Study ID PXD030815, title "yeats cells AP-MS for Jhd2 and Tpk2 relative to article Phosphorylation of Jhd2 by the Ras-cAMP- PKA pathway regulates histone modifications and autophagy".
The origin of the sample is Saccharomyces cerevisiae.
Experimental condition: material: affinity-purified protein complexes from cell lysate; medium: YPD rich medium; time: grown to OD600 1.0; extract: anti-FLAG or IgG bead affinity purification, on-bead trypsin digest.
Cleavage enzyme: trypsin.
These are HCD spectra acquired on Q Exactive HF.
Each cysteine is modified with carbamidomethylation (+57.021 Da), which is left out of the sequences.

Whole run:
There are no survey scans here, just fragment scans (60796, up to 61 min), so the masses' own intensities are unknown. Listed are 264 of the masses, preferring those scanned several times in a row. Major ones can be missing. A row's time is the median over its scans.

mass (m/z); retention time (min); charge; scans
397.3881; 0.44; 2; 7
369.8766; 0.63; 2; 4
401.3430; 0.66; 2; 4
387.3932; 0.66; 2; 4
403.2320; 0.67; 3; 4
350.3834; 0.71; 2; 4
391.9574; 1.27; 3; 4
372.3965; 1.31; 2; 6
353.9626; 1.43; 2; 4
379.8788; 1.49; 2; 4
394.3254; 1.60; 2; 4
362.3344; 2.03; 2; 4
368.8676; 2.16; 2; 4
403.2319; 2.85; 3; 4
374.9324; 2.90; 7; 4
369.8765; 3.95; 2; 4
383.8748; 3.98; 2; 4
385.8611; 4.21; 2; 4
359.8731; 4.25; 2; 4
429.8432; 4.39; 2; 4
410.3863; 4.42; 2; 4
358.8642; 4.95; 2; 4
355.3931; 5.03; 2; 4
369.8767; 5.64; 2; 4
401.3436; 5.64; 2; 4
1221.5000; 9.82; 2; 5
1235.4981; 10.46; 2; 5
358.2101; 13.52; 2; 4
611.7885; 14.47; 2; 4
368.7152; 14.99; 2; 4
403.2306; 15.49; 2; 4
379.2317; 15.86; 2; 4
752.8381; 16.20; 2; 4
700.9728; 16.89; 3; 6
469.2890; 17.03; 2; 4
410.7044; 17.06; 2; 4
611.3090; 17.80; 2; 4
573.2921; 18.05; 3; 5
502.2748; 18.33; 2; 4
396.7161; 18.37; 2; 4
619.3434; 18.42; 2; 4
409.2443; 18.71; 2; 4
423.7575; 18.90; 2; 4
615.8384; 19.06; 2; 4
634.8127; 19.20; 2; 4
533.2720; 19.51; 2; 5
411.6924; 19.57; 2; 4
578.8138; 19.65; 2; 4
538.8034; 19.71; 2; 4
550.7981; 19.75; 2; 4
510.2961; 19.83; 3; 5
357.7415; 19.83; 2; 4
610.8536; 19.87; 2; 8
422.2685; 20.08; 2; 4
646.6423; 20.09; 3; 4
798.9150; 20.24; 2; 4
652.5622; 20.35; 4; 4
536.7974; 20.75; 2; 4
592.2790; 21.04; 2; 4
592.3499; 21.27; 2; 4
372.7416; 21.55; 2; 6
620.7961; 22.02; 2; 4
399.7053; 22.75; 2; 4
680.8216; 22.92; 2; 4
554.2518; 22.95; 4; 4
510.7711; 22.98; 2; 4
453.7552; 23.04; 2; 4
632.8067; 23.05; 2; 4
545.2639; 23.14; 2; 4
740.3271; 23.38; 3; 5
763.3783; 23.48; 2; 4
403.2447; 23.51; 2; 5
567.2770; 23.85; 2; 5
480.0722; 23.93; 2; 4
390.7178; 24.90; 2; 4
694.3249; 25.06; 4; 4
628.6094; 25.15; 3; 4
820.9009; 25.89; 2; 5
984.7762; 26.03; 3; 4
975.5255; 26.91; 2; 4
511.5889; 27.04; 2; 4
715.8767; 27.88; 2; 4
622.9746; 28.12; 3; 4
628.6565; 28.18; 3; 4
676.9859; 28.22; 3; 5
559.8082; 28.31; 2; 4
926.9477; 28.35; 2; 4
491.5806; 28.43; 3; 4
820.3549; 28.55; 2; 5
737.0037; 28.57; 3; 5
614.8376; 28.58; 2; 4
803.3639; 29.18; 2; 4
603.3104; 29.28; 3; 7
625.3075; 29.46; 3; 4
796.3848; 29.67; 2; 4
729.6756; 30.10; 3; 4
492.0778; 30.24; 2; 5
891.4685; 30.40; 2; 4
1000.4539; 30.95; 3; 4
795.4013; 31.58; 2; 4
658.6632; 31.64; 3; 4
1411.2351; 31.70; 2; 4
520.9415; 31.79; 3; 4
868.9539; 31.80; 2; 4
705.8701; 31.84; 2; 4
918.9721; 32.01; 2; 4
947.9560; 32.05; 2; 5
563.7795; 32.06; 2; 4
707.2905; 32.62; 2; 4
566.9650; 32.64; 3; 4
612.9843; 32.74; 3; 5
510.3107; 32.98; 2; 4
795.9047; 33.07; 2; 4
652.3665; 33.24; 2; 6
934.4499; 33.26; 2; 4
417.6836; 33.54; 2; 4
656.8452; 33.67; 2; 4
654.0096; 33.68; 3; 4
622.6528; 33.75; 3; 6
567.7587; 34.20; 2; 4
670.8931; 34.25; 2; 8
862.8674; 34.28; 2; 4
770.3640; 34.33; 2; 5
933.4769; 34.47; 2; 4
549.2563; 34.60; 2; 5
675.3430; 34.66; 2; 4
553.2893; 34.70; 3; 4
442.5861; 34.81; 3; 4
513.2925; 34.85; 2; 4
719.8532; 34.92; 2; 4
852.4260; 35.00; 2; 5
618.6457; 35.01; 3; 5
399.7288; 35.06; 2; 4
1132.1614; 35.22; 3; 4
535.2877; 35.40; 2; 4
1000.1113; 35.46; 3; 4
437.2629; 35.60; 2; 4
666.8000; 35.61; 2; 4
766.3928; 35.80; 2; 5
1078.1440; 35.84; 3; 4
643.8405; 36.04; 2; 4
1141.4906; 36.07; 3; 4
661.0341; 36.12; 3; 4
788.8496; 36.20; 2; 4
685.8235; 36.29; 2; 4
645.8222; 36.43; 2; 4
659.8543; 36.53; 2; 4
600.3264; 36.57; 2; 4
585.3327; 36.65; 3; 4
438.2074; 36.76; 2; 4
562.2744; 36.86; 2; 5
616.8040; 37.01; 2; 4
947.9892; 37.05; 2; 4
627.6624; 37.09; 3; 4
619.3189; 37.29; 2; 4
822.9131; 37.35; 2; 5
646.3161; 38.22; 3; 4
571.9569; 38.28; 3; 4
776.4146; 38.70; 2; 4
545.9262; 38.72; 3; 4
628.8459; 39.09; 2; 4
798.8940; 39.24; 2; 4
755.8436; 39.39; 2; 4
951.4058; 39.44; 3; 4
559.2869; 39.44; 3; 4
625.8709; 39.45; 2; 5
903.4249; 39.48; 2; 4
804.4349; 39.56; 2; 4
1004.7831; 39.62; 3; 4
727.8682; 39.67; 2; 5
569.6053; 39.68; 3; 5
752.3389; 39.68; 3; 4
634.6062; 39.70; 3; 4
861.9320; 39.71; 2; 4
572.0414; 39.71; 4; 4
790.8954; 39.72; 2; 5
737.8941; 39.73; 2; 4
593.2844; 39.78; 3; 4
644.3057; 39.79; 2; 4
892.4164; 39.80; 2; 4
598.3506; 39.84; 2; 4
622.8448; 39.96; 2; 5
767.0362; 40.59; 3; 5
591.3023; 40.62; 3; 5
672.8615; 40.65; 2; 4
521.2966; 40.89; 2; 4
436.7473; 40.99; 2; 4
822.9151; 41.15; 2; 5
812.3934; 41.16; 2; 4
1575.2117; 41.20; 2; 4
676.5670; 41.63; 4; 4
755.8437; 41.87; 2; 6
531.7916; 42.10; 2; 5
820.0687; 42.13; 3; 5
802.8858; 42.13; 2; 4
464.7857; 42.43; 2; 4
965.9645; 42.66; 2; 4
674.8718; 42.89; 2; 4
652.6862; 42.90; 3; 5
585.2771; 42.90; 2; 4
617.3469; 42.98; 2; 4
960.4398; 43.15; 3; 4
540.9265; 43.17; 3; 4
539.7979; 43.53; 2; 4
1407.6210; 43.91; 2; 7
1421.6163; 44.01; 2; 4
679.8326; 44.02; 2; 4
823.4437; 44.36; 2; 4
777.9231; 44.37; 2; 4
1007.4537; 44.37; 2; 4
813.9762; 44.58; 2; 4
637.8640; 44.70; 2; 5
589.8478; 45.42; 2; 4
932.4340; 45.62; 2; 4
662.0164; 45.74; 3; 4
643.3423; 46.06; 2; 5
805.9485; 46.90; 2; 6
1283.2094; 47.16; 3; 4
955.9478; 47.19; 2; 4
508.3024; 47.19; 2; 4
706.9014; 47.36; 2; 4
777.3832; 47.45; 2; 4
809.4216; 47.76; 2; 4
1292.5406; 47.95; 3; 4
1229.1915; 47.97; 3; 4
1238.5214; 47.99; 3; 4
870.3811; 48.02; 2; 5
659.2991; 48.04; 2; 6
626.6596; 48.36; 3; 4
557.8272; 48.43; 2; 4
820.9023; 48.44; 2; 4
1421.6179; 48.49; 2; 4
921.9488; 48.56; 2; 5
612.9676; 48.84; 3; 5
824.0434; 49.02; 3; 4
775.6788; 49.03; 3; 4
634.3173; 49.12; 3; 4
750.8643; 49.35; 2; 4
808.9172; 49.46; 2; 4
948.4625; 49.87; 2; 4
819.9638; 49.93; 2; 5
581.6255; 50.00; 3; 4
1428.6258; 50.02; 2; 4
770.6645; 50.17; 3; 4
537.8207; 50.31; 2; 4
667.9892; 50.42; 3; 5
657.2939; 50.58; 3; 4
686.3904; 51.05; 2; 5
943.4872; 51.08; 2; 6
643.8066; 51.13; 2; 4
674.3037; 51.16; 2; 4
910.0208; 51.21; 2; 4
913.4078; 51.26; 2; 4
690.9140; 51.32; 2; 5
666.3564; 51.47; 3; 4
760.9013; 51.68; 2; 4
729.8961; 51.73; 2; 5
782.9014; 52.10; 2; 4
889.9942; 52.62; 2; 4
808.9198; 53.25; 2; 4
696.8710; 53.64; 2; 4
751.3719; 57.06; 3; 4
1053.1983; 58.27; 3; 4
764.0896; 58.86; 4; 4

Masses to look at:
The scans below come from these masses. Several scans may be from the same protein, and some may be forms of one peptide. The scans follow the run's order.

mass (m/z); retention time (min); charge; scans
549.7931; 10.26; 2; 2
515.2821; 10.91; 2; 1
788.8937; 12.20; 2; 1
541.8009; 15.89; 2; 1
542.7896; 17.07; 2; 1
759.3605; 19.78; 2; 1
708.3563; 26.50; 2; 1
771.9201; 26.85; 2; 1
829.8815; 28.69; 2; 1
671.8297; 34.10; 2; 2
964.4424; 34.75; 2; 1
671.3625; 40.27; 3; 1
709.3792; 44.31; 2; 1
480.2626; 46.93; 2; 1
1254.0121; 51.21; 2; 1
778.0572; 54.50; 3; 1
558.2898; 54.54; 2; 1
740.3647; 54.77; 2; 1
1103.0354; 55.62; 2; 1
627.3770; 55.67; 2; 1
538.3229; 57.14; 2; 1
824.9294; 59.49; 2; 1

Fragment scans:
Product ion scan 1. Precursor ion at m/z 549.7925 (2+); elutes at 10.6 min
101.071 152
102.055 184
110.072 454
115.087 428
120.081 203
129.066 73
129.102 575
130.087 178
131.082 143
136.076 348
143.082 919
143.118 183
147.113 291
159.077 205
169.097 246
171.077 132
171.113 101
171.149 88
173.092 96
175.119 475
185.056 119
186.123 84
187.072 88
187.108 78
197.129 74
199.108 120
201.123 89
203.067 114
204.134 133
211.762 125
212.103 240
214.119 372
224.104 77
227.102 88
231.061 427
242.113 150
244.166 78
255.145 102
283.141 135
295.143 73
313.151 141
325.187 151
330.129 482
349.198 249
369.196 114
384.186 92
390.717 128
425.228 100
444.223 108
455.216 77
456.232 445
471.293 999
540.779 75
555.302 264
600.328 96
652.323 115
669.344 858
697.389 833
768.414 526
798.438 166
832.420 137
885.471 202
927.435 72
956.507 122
Assignment: AAASTPEPNLK (confident)
Protein: Actin cytoskeleton-regulatory complex protein SLA1 (SLA1, P32790)
Matched peaks:
ion	m/z
y1+	147.113
y4+	471.293
y6+	697.389
y6++	349.198
y7+	798.438
y8+	885.471
y9+	956.507
b2+	143.082
b3+	214.119
y1-H2O+	129.102
y1-NH3+	130.087
y7-H2O++	390.717
b4-H2O+	283.141
b5-H2O+	384.186
a2+	115.087
a3+	186.123
int. PNL	325.187
E immonium	102.055

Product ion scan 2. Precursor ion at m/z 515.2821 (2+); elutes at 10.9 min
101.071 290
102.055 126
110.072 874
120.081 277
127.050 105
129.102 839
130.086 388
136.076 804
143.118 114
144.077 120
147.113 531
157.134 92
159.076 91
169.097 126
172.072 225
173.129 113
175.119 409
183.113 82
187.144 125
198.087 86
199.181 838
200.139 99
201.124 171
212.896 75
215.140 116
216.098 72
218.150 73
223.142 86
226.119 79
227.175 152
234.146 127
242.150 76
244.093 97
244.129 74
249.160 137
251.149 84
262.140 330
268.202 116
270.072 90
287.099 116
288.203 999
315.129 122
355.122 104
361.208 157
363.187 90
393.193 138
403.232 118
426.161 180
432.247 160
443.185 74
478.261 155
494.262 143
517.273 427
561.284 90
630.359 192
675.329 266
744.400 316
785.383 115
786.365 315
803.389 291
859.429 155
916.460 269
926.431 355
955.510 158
Assignment: LLQNEAVDK (confident)
Protein: Vacuolar protein sorting-associated protein 45 (VPS45, P38932)
Matched peaks:
ion	m/z
y1+	147.113
y2+	262.140
y3+	361.208
y4+	432.247
y5+	561.284
y6+	675.329
y7+	803.389
b2+	227.175
y1-H2O+	129.102
y1-NH3+	130.086
y2-H2O+	244.129
y7-H2O+	785.383
y7-NH3+	786.365
y7-H2O++	393.193
a2+	199.181
int. NEA	315.129
int. QNEA	443.185
Q immonium	101.071
E immonium	102.055
Further peaks fit a co-eluting peptide: NGDNINDIR [z=2] - b2+ 172.072, y1+ 175.119, b3+ 287.099, y2+ 288.203, y3+ 403.232, y4+ 517.273, y5+ 630.359, y6+ 744.400, y7+ 859.429

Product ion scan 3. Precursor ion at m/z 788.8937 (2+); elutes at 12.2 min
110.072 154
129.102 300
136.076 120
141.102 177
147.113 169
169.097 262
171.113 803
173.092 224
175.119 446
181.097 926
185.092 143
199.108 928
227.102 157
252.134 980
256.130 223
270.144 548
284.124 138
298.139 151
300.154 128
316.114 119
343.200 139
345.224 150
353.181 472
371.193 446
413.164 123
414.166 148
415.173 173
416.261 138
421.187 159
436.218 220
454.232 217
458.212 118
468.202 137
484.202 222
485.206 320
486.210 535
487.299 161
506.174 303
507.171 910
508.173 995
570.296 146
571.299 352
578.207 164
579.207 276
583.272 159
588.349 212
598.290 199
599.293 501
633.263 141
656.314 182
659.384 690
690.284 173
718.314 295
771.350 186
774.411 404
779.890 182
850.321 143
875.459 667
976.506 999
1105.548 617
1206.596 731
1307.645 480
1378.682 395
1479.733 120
Assignment: PTATTETTDATAAAVR (confident)
Protein: Actin cytoskeleton-regulatory complex protein SLA1 (SLA1, P32790)
Matched peaks:
ion	m/z
y1+	175.119
y3+	345.224
y4+	416.261
y5+	487.299
y6+	588.349
y7+	659.384
y8+	774.411
y9+	875.459
y10+	976.506
y11+	1105.548
y12+	1206.596
y13+	1307.645
y14+	1378.682
y15+	1479.733
b2+	199.108
b3+	270.144
b4+	371.193
b2-H2O+	181.097
b3-H2O+	252.134
b4-H2O+	353.181
b5-H2O+	454.232
b6-H2O+	583.272
a2+	171.113
a4+	343.200
p-H2O++	779.890
int. TA	173.092

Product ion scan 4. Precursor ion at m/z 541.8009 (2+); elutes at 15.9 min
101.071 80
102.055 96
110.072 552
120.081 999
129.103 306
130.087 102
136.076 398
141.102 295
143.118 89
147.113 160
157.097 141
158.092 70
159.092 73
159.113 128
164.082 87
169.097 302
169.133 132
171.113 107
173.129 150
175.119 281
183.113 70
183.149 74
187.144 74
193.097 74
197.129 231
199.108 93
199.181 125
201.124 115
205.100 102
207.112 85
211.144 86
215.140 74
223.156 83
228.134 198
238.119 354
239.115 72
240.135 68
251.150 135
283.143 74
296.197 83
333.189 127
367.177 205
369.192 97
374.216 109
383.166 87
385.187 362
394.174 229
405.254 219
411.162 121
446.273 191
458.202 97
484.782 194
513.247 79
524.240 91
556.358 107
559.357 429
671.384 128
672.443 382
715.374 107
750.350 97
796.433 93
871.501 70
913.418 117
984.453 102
Assignment: N(deam)GTHLLITGR (likely)
Protein: U3 small nucleolar RNA-associated protein 7 (UTP7, P40055), if the peptide is right
Matched peaks:
ion	m/z
y1+	175.119
y3+	333.189
y4+	446.273
y5+	559.357
y6+	672.443
y7++	405.254
b4+	411.162
y1-NH3+	158.092
a4+	383.166
H immonium	110.072

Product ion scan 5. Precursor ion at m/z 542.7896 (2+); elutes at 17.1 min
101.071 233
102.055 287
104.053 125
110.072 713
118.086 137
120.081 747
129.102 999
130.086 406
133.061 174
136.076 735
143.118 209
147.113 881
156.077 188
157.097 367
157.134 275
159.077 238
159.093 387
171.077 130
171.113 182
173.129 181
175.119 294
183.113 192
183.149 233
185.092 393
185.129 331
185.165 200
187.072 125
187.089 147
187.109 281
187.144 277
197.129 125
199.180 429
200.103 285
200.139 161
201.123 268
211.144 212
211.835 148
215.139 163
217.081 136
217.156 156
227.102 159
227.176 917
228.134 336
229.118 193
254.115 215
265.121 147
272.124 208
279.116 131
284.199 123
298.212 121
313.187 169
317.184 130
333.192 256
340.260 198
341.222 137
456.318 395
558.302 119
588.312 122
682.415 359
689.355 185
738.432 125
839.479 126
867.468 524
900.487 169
Assignment: SPSMPEPLVK (confident)
Protein: U3 small nucleolar RNA-associated protein 7 (UTP7, P40055)
Matched peaks:
ion	m/z
y1+	147.113
y4+	456.318
y6+	682.415
y8+	900.487
b2+	185.092
b3+	272.124
y1-H2O+	129.102
y1-NH3+	130.086
b3-H2O+	254.115
a2+	157.097
E immonium	102.055
M immonium	104.053

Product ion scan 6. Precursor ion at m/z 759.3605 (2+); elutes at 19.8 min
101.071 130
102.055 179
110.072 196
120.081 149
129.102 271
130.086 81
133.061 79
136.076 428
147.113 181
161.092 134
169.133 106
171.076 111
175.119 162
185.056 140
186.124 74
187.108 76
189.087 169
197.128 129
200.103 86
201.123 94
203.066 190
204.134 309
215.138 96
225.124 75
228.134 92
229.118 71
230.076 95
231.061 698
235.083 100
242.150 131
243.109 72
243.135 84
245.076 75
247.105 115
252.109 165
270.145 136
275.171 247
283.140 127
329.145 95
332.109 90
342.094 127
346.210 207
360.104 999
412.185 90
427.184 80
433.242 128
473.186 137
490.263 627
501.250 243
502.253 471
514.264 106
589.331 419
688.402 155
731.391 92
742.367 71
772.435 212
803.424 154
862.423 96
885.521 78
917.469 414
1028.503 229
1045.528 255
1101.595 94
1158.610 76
Assignment: DDELQNDVVGSAAGK (confident)
Protein: Actin cytoskeleton-regulatory complex protein SLA1 (SLA1, P32790)
Matched peaks:
ion	m/z
y1+	147.113
y2+	204.134
y3+	275.171
y4+	346.210
y5+	433.242
y6+	490.263
y7+	589.331
y8+	688.402
y9+	803.424
y10+	917.469
y11+	1045.528
y12+	1158.610
b2+	231.061
b3+	360.104
b4+	473.186
y1-H2O+	129.102
y1-NH3+	130.086
y2-H2O+	186.124
y2-NH3+	187.108
y11-NH3+	1028.503
y11-H2O++	514.264
b3-H2O+	342.094
a2+	203.066
a3+	332.109
int. AAG	200.103
int. EL-CO	215.138
int. EL-H2O	225.124
int. ND	230.076
int. LQ	242.150
int. QN	243.109
int. EL	243.135
int. DE	245.076
int. NDV	329.145
Q immonium	101.071
E immonium	102.055

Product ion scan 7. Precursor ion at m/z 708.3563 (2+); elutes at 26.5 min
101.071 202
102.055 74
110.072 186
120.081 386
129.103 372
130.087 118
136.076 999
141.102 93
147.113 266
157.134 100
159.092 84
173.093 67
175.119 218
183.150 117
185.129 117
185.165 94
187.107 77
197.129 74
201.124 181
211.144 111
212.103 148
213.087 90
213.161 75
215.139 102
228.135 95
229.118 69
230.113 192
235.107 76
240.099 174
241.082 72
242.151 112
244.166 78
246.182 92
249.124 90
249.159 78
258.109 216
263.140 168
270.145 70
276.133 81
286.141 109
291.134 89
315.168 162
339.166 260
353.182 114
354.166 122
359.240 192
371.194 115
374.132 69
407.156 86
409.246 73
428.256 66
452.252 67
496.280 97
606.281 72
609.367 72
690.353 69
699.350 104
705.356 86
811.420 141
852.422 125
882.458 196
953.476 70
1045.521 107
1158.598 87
Assignment: QELYASDISYVK (confident)
Protein: Elongator complex protein 1 (IKI3, Q06706)
Matched peaks:
ion	m/z
y1+	147.113
y2+	246.182
y3+	409.246
y4+	496.280
y5+	609.367
y7+	811.420
y8+	882.458
y9+	1045.521
y10+	1158.598
b2+	258.109
b3+	371.194
y1-H2O+	129.103
y1-NH3+	130.087
b2-H2O+	240.099
b2-NH3+	241.082
b3-H2O+	353.182
b3-NH3+	354.166
a1+	101.071
a2+	230.113
p-H2O++	699.350
int. IS	201.124
int. DI	229.118
int. YA	235.107
int. YV	263.140
E immonium	102.055
Y immonium	136.076

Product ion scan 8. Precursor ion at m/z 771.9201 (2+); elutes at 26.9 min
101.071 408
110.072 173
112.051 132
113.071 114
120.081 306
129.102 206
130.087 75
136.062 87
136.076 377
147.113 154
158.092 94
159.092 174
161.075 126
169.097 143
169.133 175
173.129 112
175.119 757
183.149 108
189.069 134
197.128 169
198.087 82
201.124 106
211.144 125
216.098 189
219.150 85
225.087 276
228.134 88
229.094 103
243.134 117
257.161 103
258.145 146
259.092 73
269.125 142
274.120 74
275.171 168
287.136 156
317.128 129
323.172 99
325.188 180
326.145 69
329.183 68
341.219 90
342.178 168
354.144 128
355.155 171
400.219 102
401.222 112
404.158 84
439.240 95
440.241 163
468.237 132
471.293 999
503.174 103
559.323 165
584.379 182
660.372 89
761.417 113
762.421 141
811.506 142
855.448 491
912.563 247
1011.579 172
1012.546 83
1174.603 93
Assignment: GMQSQVTGGILPVQK (confident)
Protein: Actin cytoskeleton-regulatory complex protein SLA1 (SLA1, P32790)
Matched peaks:
ion	m/z
y1+	147.113
y2+	275.171
y4+	471.293
y5+	584.379
y8+	811.506
b2+	189.069
b3+	317.128
b4+	404.158
y1-H2O+	129.102
y1-NH3+	130.087
y2-H2O+	257.161
y2-NH3+	258.145
a2+	161.075
int. TGG-H2O	198.087
int. TGG	216.098
int. GGI	228.134
int. PVQ	325.188
int. QVT	329.183
int. GGIL	341.219
Q immonium	101.071

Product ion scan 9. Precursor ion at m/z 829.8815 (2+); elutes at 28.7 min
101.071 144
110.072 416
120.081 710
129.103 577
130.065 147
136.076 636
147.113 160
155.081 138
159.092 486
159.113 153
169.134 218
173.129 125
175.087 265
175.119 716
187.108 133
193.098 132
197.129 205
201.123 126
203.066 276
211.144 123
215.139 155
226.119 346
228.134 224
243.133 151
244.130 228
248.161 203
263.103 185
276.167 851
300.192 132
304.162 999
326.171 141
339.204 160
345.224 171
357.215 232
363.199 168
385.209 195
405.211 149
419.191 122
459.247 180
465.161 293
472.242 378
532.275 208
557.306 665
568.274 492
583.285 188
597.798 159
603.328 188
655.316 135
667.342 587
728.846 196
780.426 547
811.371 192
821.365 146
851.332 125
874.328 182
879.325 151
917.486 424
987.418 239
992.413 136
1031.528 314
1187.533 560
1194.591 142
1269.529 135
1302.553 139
Assignment: SDFDYNHLVYETR (probable)
Protein: Elongator complex protein 1 (IKI3, Q06706)
Matched peaks:
ion	m/z
y1+	175.119
y2+	276.167
y3+	405.211
y4+	568.274
y5+	667.342
y6+	780.426
y7+	917.486
y7++	459.247
y8+	1031.528
y9+	1194.591
y9++	597.798
y10++	655.316
y11++	728.846
b2+	203.066
b4+	465.161
b7+	879.325
b8+	992.413
a7+	851.332
p-NH3++	821.365
int. DF	263.103
H immonium	110.072
F immonium	120.081
Y immonium	136.076

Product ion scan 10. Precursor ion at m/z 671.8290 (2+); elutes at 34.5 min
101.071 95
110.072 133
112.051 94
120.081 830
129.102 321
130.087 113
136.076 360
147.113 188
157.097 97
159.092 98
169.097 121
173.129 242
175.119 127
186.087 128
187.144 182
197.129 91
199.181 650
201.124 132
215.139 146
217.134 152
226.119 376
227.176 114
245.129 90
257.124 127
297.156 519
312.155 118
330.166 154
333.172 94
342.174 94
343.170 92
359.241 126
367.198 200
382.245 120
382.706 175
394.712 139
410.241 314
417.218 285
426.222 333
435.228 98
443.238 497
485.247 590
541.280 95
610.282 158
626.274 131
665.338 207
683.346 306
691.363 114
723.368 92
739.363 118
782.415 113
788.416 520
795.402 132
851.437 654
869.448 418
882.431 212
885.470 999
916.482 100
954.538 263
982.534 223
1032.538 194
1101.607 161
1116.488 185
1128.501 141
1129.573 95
Assignment: LIDDYLGNYEK (likely)
Protein: Elongator complex protein 1 (IKI3, Q06706), if the peptide is right
Matched peaks:
ion	m/z
y1+	147.113
y5+	610.282
y6+	723.368
y9+	1116.488
b2+	227.176
y1-H2O+	129.102
y1-NH3+	130.087
a2+	199.181
Y immonium	136.076

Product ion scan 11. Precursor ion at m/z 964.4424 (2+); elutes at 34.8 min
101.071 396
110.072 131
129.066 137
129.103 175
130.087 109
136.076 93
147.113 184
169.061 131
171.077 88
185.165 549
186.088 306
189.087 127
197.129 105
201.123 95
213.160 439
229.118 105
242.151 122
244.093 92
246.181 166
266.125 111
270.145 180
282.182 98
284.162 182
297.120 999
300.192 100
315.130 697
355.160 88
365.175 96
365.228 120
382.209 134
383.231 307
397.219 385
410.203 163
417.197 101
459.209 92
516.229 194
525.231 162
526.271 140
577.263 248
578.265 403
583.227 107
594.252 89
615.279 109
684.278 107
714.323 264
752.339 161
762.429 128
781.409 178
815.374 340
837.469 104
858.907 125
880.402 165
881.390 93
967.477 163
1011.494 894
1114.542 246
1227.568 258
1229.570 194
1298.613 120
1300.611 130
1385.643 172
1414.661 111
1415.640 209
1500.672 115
Assignment: EGQLDSASEPVTGMEHQL (confident)
Protein: Elongator complex protein 1 (IKI3, Q06706)
Matched peaks:
ion	m/z
y3+	397.219
y4+	526.271
y6+	714.323
y7+	815.374
y9+	1011.494
y11+	1227.568
y12+	1298.613
y13+	1385.643
y14+	1500.672
b3+	315.130
y2-H2O+	242.151
b2-H2O+	169.061
b3-H2O+	297.120
b4-H2O+	410.203
b5-H2O+	525.231
b7-NH3+	684.278
int. PVTGME	615.279
Q immonium	101.071
H immonium	110.072

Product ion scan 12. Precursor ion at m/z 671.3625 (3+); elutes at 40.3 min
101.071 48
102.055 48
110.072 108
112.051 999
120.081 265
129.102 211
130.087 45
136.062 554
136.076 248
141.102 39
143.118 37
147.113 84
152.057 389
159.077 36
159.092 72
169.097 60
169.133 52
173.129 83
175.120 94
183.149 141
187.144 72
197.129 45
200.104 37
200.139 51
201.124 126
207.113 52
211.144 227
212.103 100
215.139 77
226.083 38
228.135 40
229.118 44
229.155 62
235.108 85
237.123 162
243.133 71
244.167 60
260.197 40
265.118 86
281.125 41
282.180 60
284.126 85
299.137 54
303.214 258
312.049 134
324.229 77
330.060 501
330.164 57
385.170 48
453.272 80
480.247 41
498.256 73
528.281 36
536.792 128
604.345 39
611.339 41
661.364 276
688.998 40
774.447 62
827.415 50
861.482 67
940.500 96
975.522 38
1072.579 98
Assignment: LPADTITLDPNSIGSVDKR (confident)
Protein: U3 small nucleolar RNA-associated protein 7 (UTP7, P40055)
Matched peaks:
ion	m/z
y1+	175.120
y2+	303.214
y5+	604.345
y6+	661.364
y7+	774.447
y8+	861.482
y9+	975.522
y10+	1072.579
y10++	536.792
b2+	211.144
b3+	282.180
b5+	498.256
b6+	611.339
b9+	940.500
y10-NH3++	528.281
b5-H2O+	480.247
a2+	183.149
int. PNS-H2O	281.125
int. PAD	284.126
int. PNS	299.137
int. DTI	330.164
int. PADT	385.170

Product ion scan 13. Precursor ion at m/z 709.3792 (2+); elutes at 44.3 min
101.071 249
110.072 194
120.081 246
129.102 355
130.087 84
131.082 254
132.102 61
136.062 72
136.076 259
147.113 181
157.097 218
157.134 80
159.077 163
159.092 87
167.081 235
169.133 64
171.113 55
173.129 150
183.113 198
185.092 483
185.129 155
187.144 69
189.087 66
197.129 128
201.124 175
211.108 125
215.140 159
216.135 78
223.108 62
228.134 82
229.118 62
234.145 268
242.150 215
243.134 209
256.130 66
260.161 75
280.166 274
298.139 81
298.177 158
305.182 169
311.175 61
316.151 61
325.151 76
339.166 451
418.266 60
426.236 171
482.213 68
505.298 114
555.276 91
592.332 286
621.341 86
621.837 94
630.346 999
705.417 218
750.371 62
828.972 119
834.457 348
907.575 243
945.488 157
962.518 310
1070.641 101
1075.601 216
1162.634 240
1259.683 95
Assignment: SAPSLQELSSLASK (confident)
Protein: Styryl dye vacuolar localization protein 3 (SVL3, Q03088)
Matched peaks:
ion	m/z
y1+	147.113
y2+	234.145
y3+	305.182
y4+	418.266
y5+	505.298
y6+	592.332
y7+	705.417
y8+	834.457
y9+	962.518
y10+	1075.601
y11+	1162.634
y12+	1259.683
y12++	630.346
b2+	159.077
b3+	256.130
y1-H2O+	129.102
y1-NH3+	130.087
y2-H2O+	216.135
y9-NH3+	945.488
y12-H2O++	621.341
y12-NH3++	621.837
b4-H2O+	325.151
a2+	131.082
a3+	228.134
int. PS-CO	157.097
int. LA-CO	157.134
int. PS-H2O	167.081
int. SL-CO	173.129
int. SL-H2O	183.113
int. PS	185.092
int. LA	185.129
int. SL	201.124
int. EL-CO	215.140
int. LQ	242.150
int. EL	243.134
int. PSL-H2O	280.166
int. PSL	298.177
int. PSLQ	426.236
int. PSLQE	555.276
Q immonium	101.071

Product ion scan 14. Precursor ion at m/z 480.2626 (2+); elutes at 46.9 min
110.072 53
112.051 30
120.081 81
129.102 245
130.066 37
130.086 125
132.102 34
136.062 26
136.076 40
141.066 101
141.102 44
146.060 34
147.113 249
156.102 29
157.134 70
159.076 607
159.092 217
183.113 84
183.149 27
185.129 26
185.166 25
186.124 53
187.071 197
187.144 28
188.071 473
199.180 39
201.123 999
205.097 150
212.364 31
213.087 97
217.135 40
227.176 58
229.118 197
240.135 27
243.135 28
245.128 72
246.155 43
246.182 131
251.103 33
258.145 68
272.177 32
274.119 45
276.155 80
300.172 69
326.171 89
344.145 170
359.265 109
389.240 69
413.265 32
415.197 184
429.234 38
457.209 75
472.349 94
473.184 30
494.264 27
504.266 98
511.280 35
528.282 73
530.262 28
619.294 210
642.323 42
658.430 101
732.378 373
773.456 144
Assignment: DADWLLVK (confident)
Protein: Actin cytoskeleton-regulatory complex protein SLA1 (SLA1, P32790)
Matched peaks:
ion	m/z
y1+	147.113
y2+	246.182
y3+	359.265
y4+	472.349
y5+	658.430
y6+	773.456
b2+	187.071
y1-H2O+	129.102
y1-NH3+	130.086
a2+	159.076
int. DWL	415.197
int. DWLL	528.282
W immonium	159.092
Further peaks fit a co-eluting peptide: DLLDDLEK [z=2] - b2+ 229.118, y2+ 276.155, y3+ 389.240, y4+ 504.266, y5+ 619.294, y6+ 732.378

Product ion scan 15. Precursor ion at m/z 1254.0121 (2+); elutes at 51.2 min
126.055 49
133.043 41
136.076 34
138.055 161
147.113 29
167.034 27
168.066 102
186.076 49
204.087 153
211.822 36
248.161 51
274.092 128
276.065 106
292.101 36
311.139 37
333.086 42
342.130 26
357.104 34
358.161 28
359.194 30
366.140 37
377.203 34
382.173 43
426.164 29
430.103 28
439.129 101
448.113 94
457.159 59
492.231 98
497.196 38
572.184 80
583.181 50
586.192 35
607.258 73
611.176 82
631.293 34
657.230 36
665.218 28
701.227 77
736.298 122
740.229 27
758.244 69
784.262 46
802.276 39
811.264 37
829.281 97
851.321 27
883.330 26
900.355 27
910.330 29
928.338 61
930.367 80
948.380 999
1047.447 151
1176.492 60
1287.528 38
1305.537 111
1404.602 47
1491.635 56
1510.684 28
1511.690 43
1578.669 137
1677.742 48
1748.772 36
Assignment: GDCDYFAVSSVEEVPDEDDETK via the M+1 peak (confident)
Protein: Elongator complex protein 1 (IKI3, Q06706)
Matched peaks:
ion	m/z
y1+	147.113
y2+	248.161
y3+	377.203
y4+	492.231
y5+	607.258
y6+	736.298
y7+	851.321
y8+	948.380
y9+	1047.447
y10+	1176.492
y11+	1305.537
y12+	1404.602
y13+	1491.635
y14+	1578.669
y15+	1677.742
y16+	1748.772
b3+	333.086
b4+	448.113
b5+	611.176
b6+	758.244
b7+	829.281
y3-H2O+	359.194
y8-H2O+	930.367
y11-H2O+	1287.528
b4-H2O+	430.103
b6-H2O+	740.229
b7-H2O+	811.264
a5+	583.181
int. DC	276.065
int. YF	311.139
int. PDE	342.130
int. VEE	358.161
int. DYF	426.164
int. CDY	439.129
int. PDED	457.159
int. PDEDD	572.184
int. PDEDDE	701.227
C(cam) immonium	133.043
Y immonium	136.076

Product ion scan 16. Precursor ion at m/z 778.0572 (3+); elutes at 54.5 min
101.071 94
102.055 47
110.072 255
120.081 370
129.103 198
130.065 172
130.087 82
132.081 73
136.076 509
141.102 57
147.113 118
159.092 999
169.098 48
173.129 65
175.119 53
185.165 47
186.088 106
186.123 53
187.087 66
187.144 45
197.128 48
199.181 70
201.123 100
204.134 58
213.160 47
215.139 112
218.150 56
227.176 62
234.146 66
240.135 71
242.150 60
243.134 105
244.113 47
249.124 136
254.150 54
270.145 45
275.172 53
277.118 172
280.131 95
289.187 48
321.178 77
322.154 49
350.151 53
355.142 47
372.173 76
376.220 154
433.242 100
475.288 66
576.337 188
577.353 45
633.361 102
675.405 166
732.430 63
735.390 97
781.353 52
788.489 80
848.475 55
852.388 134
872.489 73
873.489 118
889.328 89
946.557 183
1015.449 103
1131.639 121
Assignment: FELENHFTSIEHLTEALSSK (probable)
Protein: Styryl dye vacuolar localization protein 3 (SVL3, Q03088)
Matched peaks:
ion	m/z
y1+	147.113
y2+	234.146
y3+	321.178
y7+	735.390
y8+	848.475
b2+	277.118
y1-H2O+	129.103
y1-NH3+	130.087
a2+	249.124
E immonium	102.055
H immonium	110.072
F immonium	120.081

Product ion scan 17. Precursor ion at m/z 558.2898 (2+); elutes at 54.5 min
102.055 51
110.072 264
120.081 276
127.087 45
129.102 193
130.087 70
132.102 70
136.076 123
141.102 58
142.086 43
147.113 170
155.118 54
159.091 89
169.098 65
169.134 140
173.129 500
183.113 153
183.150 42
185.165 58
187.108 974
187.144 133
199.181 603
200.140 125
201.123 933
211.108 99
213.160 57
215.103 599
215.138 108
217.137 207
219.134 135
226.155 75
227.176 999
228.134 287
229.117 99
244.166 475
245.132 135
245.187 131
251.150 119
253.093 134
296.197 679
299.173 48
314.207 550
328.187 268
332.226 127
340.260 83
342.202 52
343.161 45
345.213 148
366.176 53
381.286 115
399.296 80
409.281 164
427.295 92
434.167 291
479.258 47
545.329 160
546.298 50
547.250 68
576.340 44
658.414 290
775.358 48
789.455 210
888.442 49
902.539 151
Assignment: INLDILHDY (likely)
Protein: Elongator complex protein 1 (IKI3, Q06706), if the peptide is right
Matched peaks:
ion	m/z
y3+	434.167
y4+	547.250
y6+	775.358
y7+	888.442
b2+	228.134
b2-NH3+	211.108
a2+	200.140
H immonium	110.072
Y immonium	136.076

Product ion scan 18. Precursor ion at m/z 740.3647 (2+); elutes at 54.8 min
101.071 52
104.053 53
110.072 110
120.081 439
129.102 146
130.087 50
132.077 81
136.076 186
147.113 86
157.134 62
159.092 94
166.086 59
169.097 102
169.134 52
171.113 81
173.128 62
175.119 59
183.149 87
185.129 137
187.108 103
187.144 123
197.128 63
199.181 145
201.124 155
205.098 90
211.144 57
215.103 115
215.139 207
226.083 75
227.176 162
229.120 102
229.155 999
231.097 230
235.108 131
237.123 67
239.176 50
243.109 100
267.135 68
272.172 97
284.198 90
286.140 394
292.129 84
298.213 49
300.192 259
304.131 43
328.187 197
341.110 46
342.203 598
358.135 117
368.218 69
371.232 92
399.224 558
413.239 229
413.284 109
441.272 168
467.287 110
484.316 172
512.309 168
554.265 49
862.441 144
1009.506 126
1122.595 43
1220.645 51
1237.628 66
Assignment: NQDLFSFDLQPR (probable)
Protein: Vacuolar protein sorting-associated protein 45 (VPS45, P38932)
Matched peaks:
ion	m/z
y1+	175.119
y2+	272.172
y7+	862.441
y8+	1009.506
y9+	1122.595
y10+	1237.628
b2+	243.109
b3+	358.135
b2-NH3+	226.083
b3-NH3+	341.110
Q immonium	101.071
F immonium	120.081

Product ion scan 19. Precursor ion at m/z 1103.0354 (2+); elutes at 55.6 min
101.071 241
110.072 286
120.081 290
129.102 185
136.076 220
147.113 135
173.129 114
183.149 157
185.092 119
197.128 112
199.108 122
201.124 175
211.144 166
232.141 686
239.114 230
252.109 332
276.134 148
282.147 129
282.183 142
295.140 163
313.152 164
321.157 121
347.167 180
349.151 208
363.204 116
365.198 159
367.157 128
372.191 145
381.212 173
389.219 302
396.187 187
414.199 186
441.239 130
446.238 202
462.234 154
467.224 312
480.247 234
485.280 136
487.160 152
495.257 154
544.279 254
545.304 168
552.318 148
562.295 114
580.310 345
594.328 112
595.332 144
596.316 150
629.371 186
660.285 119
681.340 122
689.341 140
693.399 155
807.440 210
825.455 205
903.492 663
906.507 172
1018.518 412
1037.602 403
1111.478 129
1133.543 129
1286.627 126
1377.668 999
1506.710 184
Assignment: MAQGPTLEPFDN(deam)GTSLVVDGR (probable)
Protein: Elongator complex protein 1 (IKI3, Q06706)
Matched peaks:
ion	m/z
y2+	232.141
y3+	347.167
y4+	446.238
y5+	545.304
y9+	903.492
y10+	1018.518
y11+	1133.543
y13+	1377.668
y13++	689.341
y14+	1506.710
b7-H2O+	681.340
int. PTLE	441.239
Q immonium	101.071
F immonium	120.081

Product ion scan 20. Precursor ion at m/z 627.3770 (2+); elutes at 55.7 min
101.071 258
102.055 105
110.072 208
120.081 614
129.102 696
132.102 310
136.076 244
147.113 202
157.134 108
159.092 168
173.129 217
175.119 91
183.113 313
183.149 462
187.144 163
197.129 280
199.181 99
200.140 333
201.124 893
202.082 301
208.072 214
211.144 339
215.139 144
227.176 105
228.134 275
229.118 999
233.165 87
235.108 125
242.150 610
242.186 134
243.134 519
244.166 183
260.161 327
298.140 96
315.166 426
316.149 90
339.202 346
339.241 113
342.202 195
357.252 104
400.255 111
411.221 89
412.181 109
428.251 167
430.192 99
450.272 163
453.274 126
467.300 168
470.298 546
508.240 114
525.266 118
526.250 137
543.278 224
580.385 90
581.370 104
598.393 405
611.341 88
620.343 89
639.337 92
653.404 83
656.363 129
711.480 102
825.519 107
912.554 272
Assignment: LDLSNIKPIQL (confident)
Protein: Pyruvate dehydrogenase complex protein X component, mitochondrial (PDX1, P16451)
Matched peaks:
ion	m/z
y1+	132.102
y2+	260.161
y4+	470.298
y5+	598.393
y6+	711.480
y7+	825.519
y8+	912.554
b2+	229.118
b3+	342.202
b5+	543.278
b6+	656.363
y2-H2O+	242.150
y2-NH3+	243.134
y4-NH3+	453.274
y5-NH3+	581.370
b4-H2O+	411.221
b5-H2O+	525.266
b5-NH3+	526.250
b6-NH3+	639.337
a2+	201.124
int. DLS-H2O	298.140
int. LSN	315.166
int. DLS	316.149
int. PIQ	339.202
int. IKP	339.241
int. LSNI	428.251
int. DLSN	430.192
int. KPIQ	467.300
Q immonium	101.071

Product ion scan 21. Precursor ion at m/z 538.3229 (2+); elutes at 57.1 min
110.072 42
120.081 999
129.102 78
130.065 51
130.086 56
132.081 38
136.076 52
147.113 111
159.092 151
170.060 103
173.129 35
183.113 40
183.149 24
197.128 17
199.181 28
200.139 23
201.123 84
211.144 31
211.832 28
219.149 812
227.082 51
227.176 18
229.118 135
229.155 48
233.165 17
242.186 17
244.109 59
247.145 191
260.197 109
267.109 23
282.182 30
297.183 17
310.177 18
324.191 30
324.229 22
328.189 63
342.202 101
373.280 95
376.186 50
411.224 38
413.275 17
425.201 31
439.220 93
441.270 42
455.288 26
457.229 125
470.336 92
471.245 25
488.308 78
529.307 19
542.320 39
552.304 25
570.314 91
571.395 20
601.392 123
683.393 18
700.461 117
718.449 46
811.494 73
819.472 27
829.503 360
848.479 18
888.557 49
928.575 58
Assignment: FVEVLDLLK (confident)
Protein: Elongator complex protein 1 (IKI3, Q06706)
Matched peaks:
ion	m/z
y1+	147.113
y2+	260.197
y3+	373.280
y4+	488.308
y5+	601.392
y6+	700.461
y7+	829.503
y8+	928.575
b2+	247.145
b3+	376.186
y1-H2O+	129.102
y1-NH3+	130.086
y2-H2O+	242.186
y7-H2O+	811.494
a2+	219.149
int. LL-CO	199.181
int. VE-CO	201.123
int. LL	227.176
int. VE	229.118
int. VEV-H2O	310.177
int. EVL-H2O	324.191
int. VEV	328.189
int. EVL	342.202
int. VEVL	441.270
int. LDLL	455.288
int. EVLD	457.229
F immonium	120.081

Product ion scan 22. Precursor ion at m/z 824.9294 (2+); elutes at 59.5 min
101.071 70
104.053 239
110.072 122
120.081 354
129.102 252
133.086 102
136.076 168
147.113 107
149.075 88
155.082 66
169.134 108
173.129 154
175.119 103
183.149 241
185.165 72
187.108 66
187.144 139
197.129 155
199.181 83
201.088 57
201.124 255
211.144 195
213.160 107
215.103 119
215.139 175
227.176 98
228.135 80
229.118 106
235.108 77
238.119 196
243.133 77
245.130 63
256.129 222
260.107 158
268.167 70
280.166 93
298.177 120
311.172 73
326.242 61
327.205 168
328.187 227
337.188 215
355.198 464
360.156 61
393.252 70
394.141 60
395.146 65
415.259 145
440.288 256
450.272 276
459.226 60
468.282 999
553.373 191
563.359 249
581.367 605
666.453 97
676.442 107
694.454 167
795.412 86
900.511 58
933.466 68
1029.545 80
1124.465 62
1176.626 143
Assignment: FDPIFEDLVTLSPR (likely)
Protein: Pyruvate dehydrogenase complex protein X component, mitochondrial (PDX1, P16451), if the peptide is right
Matched peaks:
ion	m/z
y1+	175.119
y7++	393.252
y8+	900.511
y9+	1029.545
y10+	1176.626
b3+	360.156
a2+	235.108
F immonium	120.081

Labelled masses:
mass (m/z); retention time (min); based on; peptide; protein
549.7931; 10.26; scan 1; AAASTPEPNLK; SLA1
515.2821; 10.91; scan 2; LLQNEAVDK; VPS45
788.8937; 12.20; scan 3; PTATTETTDATAAAVR; SLA1
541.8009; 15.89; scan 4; N(deam)GTHLLITGR (uncertain); UTP7, if the peptide is right
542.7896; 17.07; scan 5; SPSMPEPLVK; UTP7
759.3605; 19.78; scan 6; DDELQNDVVGSAAGK; SLA1
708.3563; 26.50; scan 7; QELYASDISYVK; IKI3
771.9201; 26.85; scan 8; GMQSQVTGGILPVQK; SLA1
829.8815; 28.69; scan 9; SDFDYNHLVYETR; IKI3
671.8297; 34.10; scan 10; LIDDYLGNYEK (uncertain); IKI3, if the peptide is right
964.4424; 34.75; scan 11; EGQLDSASEPVTGMEHQL; IKI3
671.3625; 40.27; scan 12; LPADTITLDPNSIGSVDKR; UTP7
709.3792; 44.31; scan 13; SAPSLQELSSLASK; SVL3
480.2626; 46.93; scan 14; DADWLLVK; SLA1
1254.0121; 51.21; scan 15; GDCDYFAVSSVEEVPDEDDETK via the M+1 peak; IKI3
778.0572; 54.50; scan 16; FELENHFTSIEHLTEALSSK; SVL3
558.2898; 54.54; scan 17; INLDILHDY (uncertain); IKI3, if the peptide is right
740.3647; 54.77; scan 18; NQDLFSFDLQPR; VPS45
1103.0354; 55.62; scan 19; MAQGPTLEPFDN(deam)GTSLVVDGR; IKI3
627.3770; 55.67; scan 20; LDLSNIKPIQL; PDX1
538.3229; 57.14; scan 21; FVEVLDLLK; IKI3
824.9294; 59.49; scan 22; FDPIFEDLVTLSPR (uncertain); PDX1, if the peptide is right

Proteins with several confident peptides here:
- Scans 1, 3, 6, 8 and 14: 5 peptides of Actin cytoskeleton-regulatory complex protein SLA1 (SLA1, P32790). These scans cover residues 105-112, 201-216, 457-471, 814-824 and 898-912 of its 1244 residues.
- Scans 2 and 18: 2 peptides of Vacuolar protein sorting-associated protein 45 (VPS45, P38932). These scans cover residues 143-154 and 386-394 of its 577 residues.
- Scans 5 and 12: 2 peptides of U3 small nucleolar RNA-associated protein 7 (UTP7, P40055). These scans cover residues 260-269 and 437-455 of its 554 residues. Scan 4 may belong here too.
- Scans 7, 9, 11, 15, 19 and 21: 6 peptides of Elongator complex protein 1 (IKI3, Q06706). These scans cover residues 257-278, 291-308, 391-402, 428-448, 581-593 and 1296-1304 of its 1349 residues. Scans 10 and 17 may belong here too.
- Scans 13 and 16: 2 peptides of Styryl dye vacuolar localization protein 3 (SVL3, Q03088). These scans cover residues 55-74 and 86-99 of its 825 residues.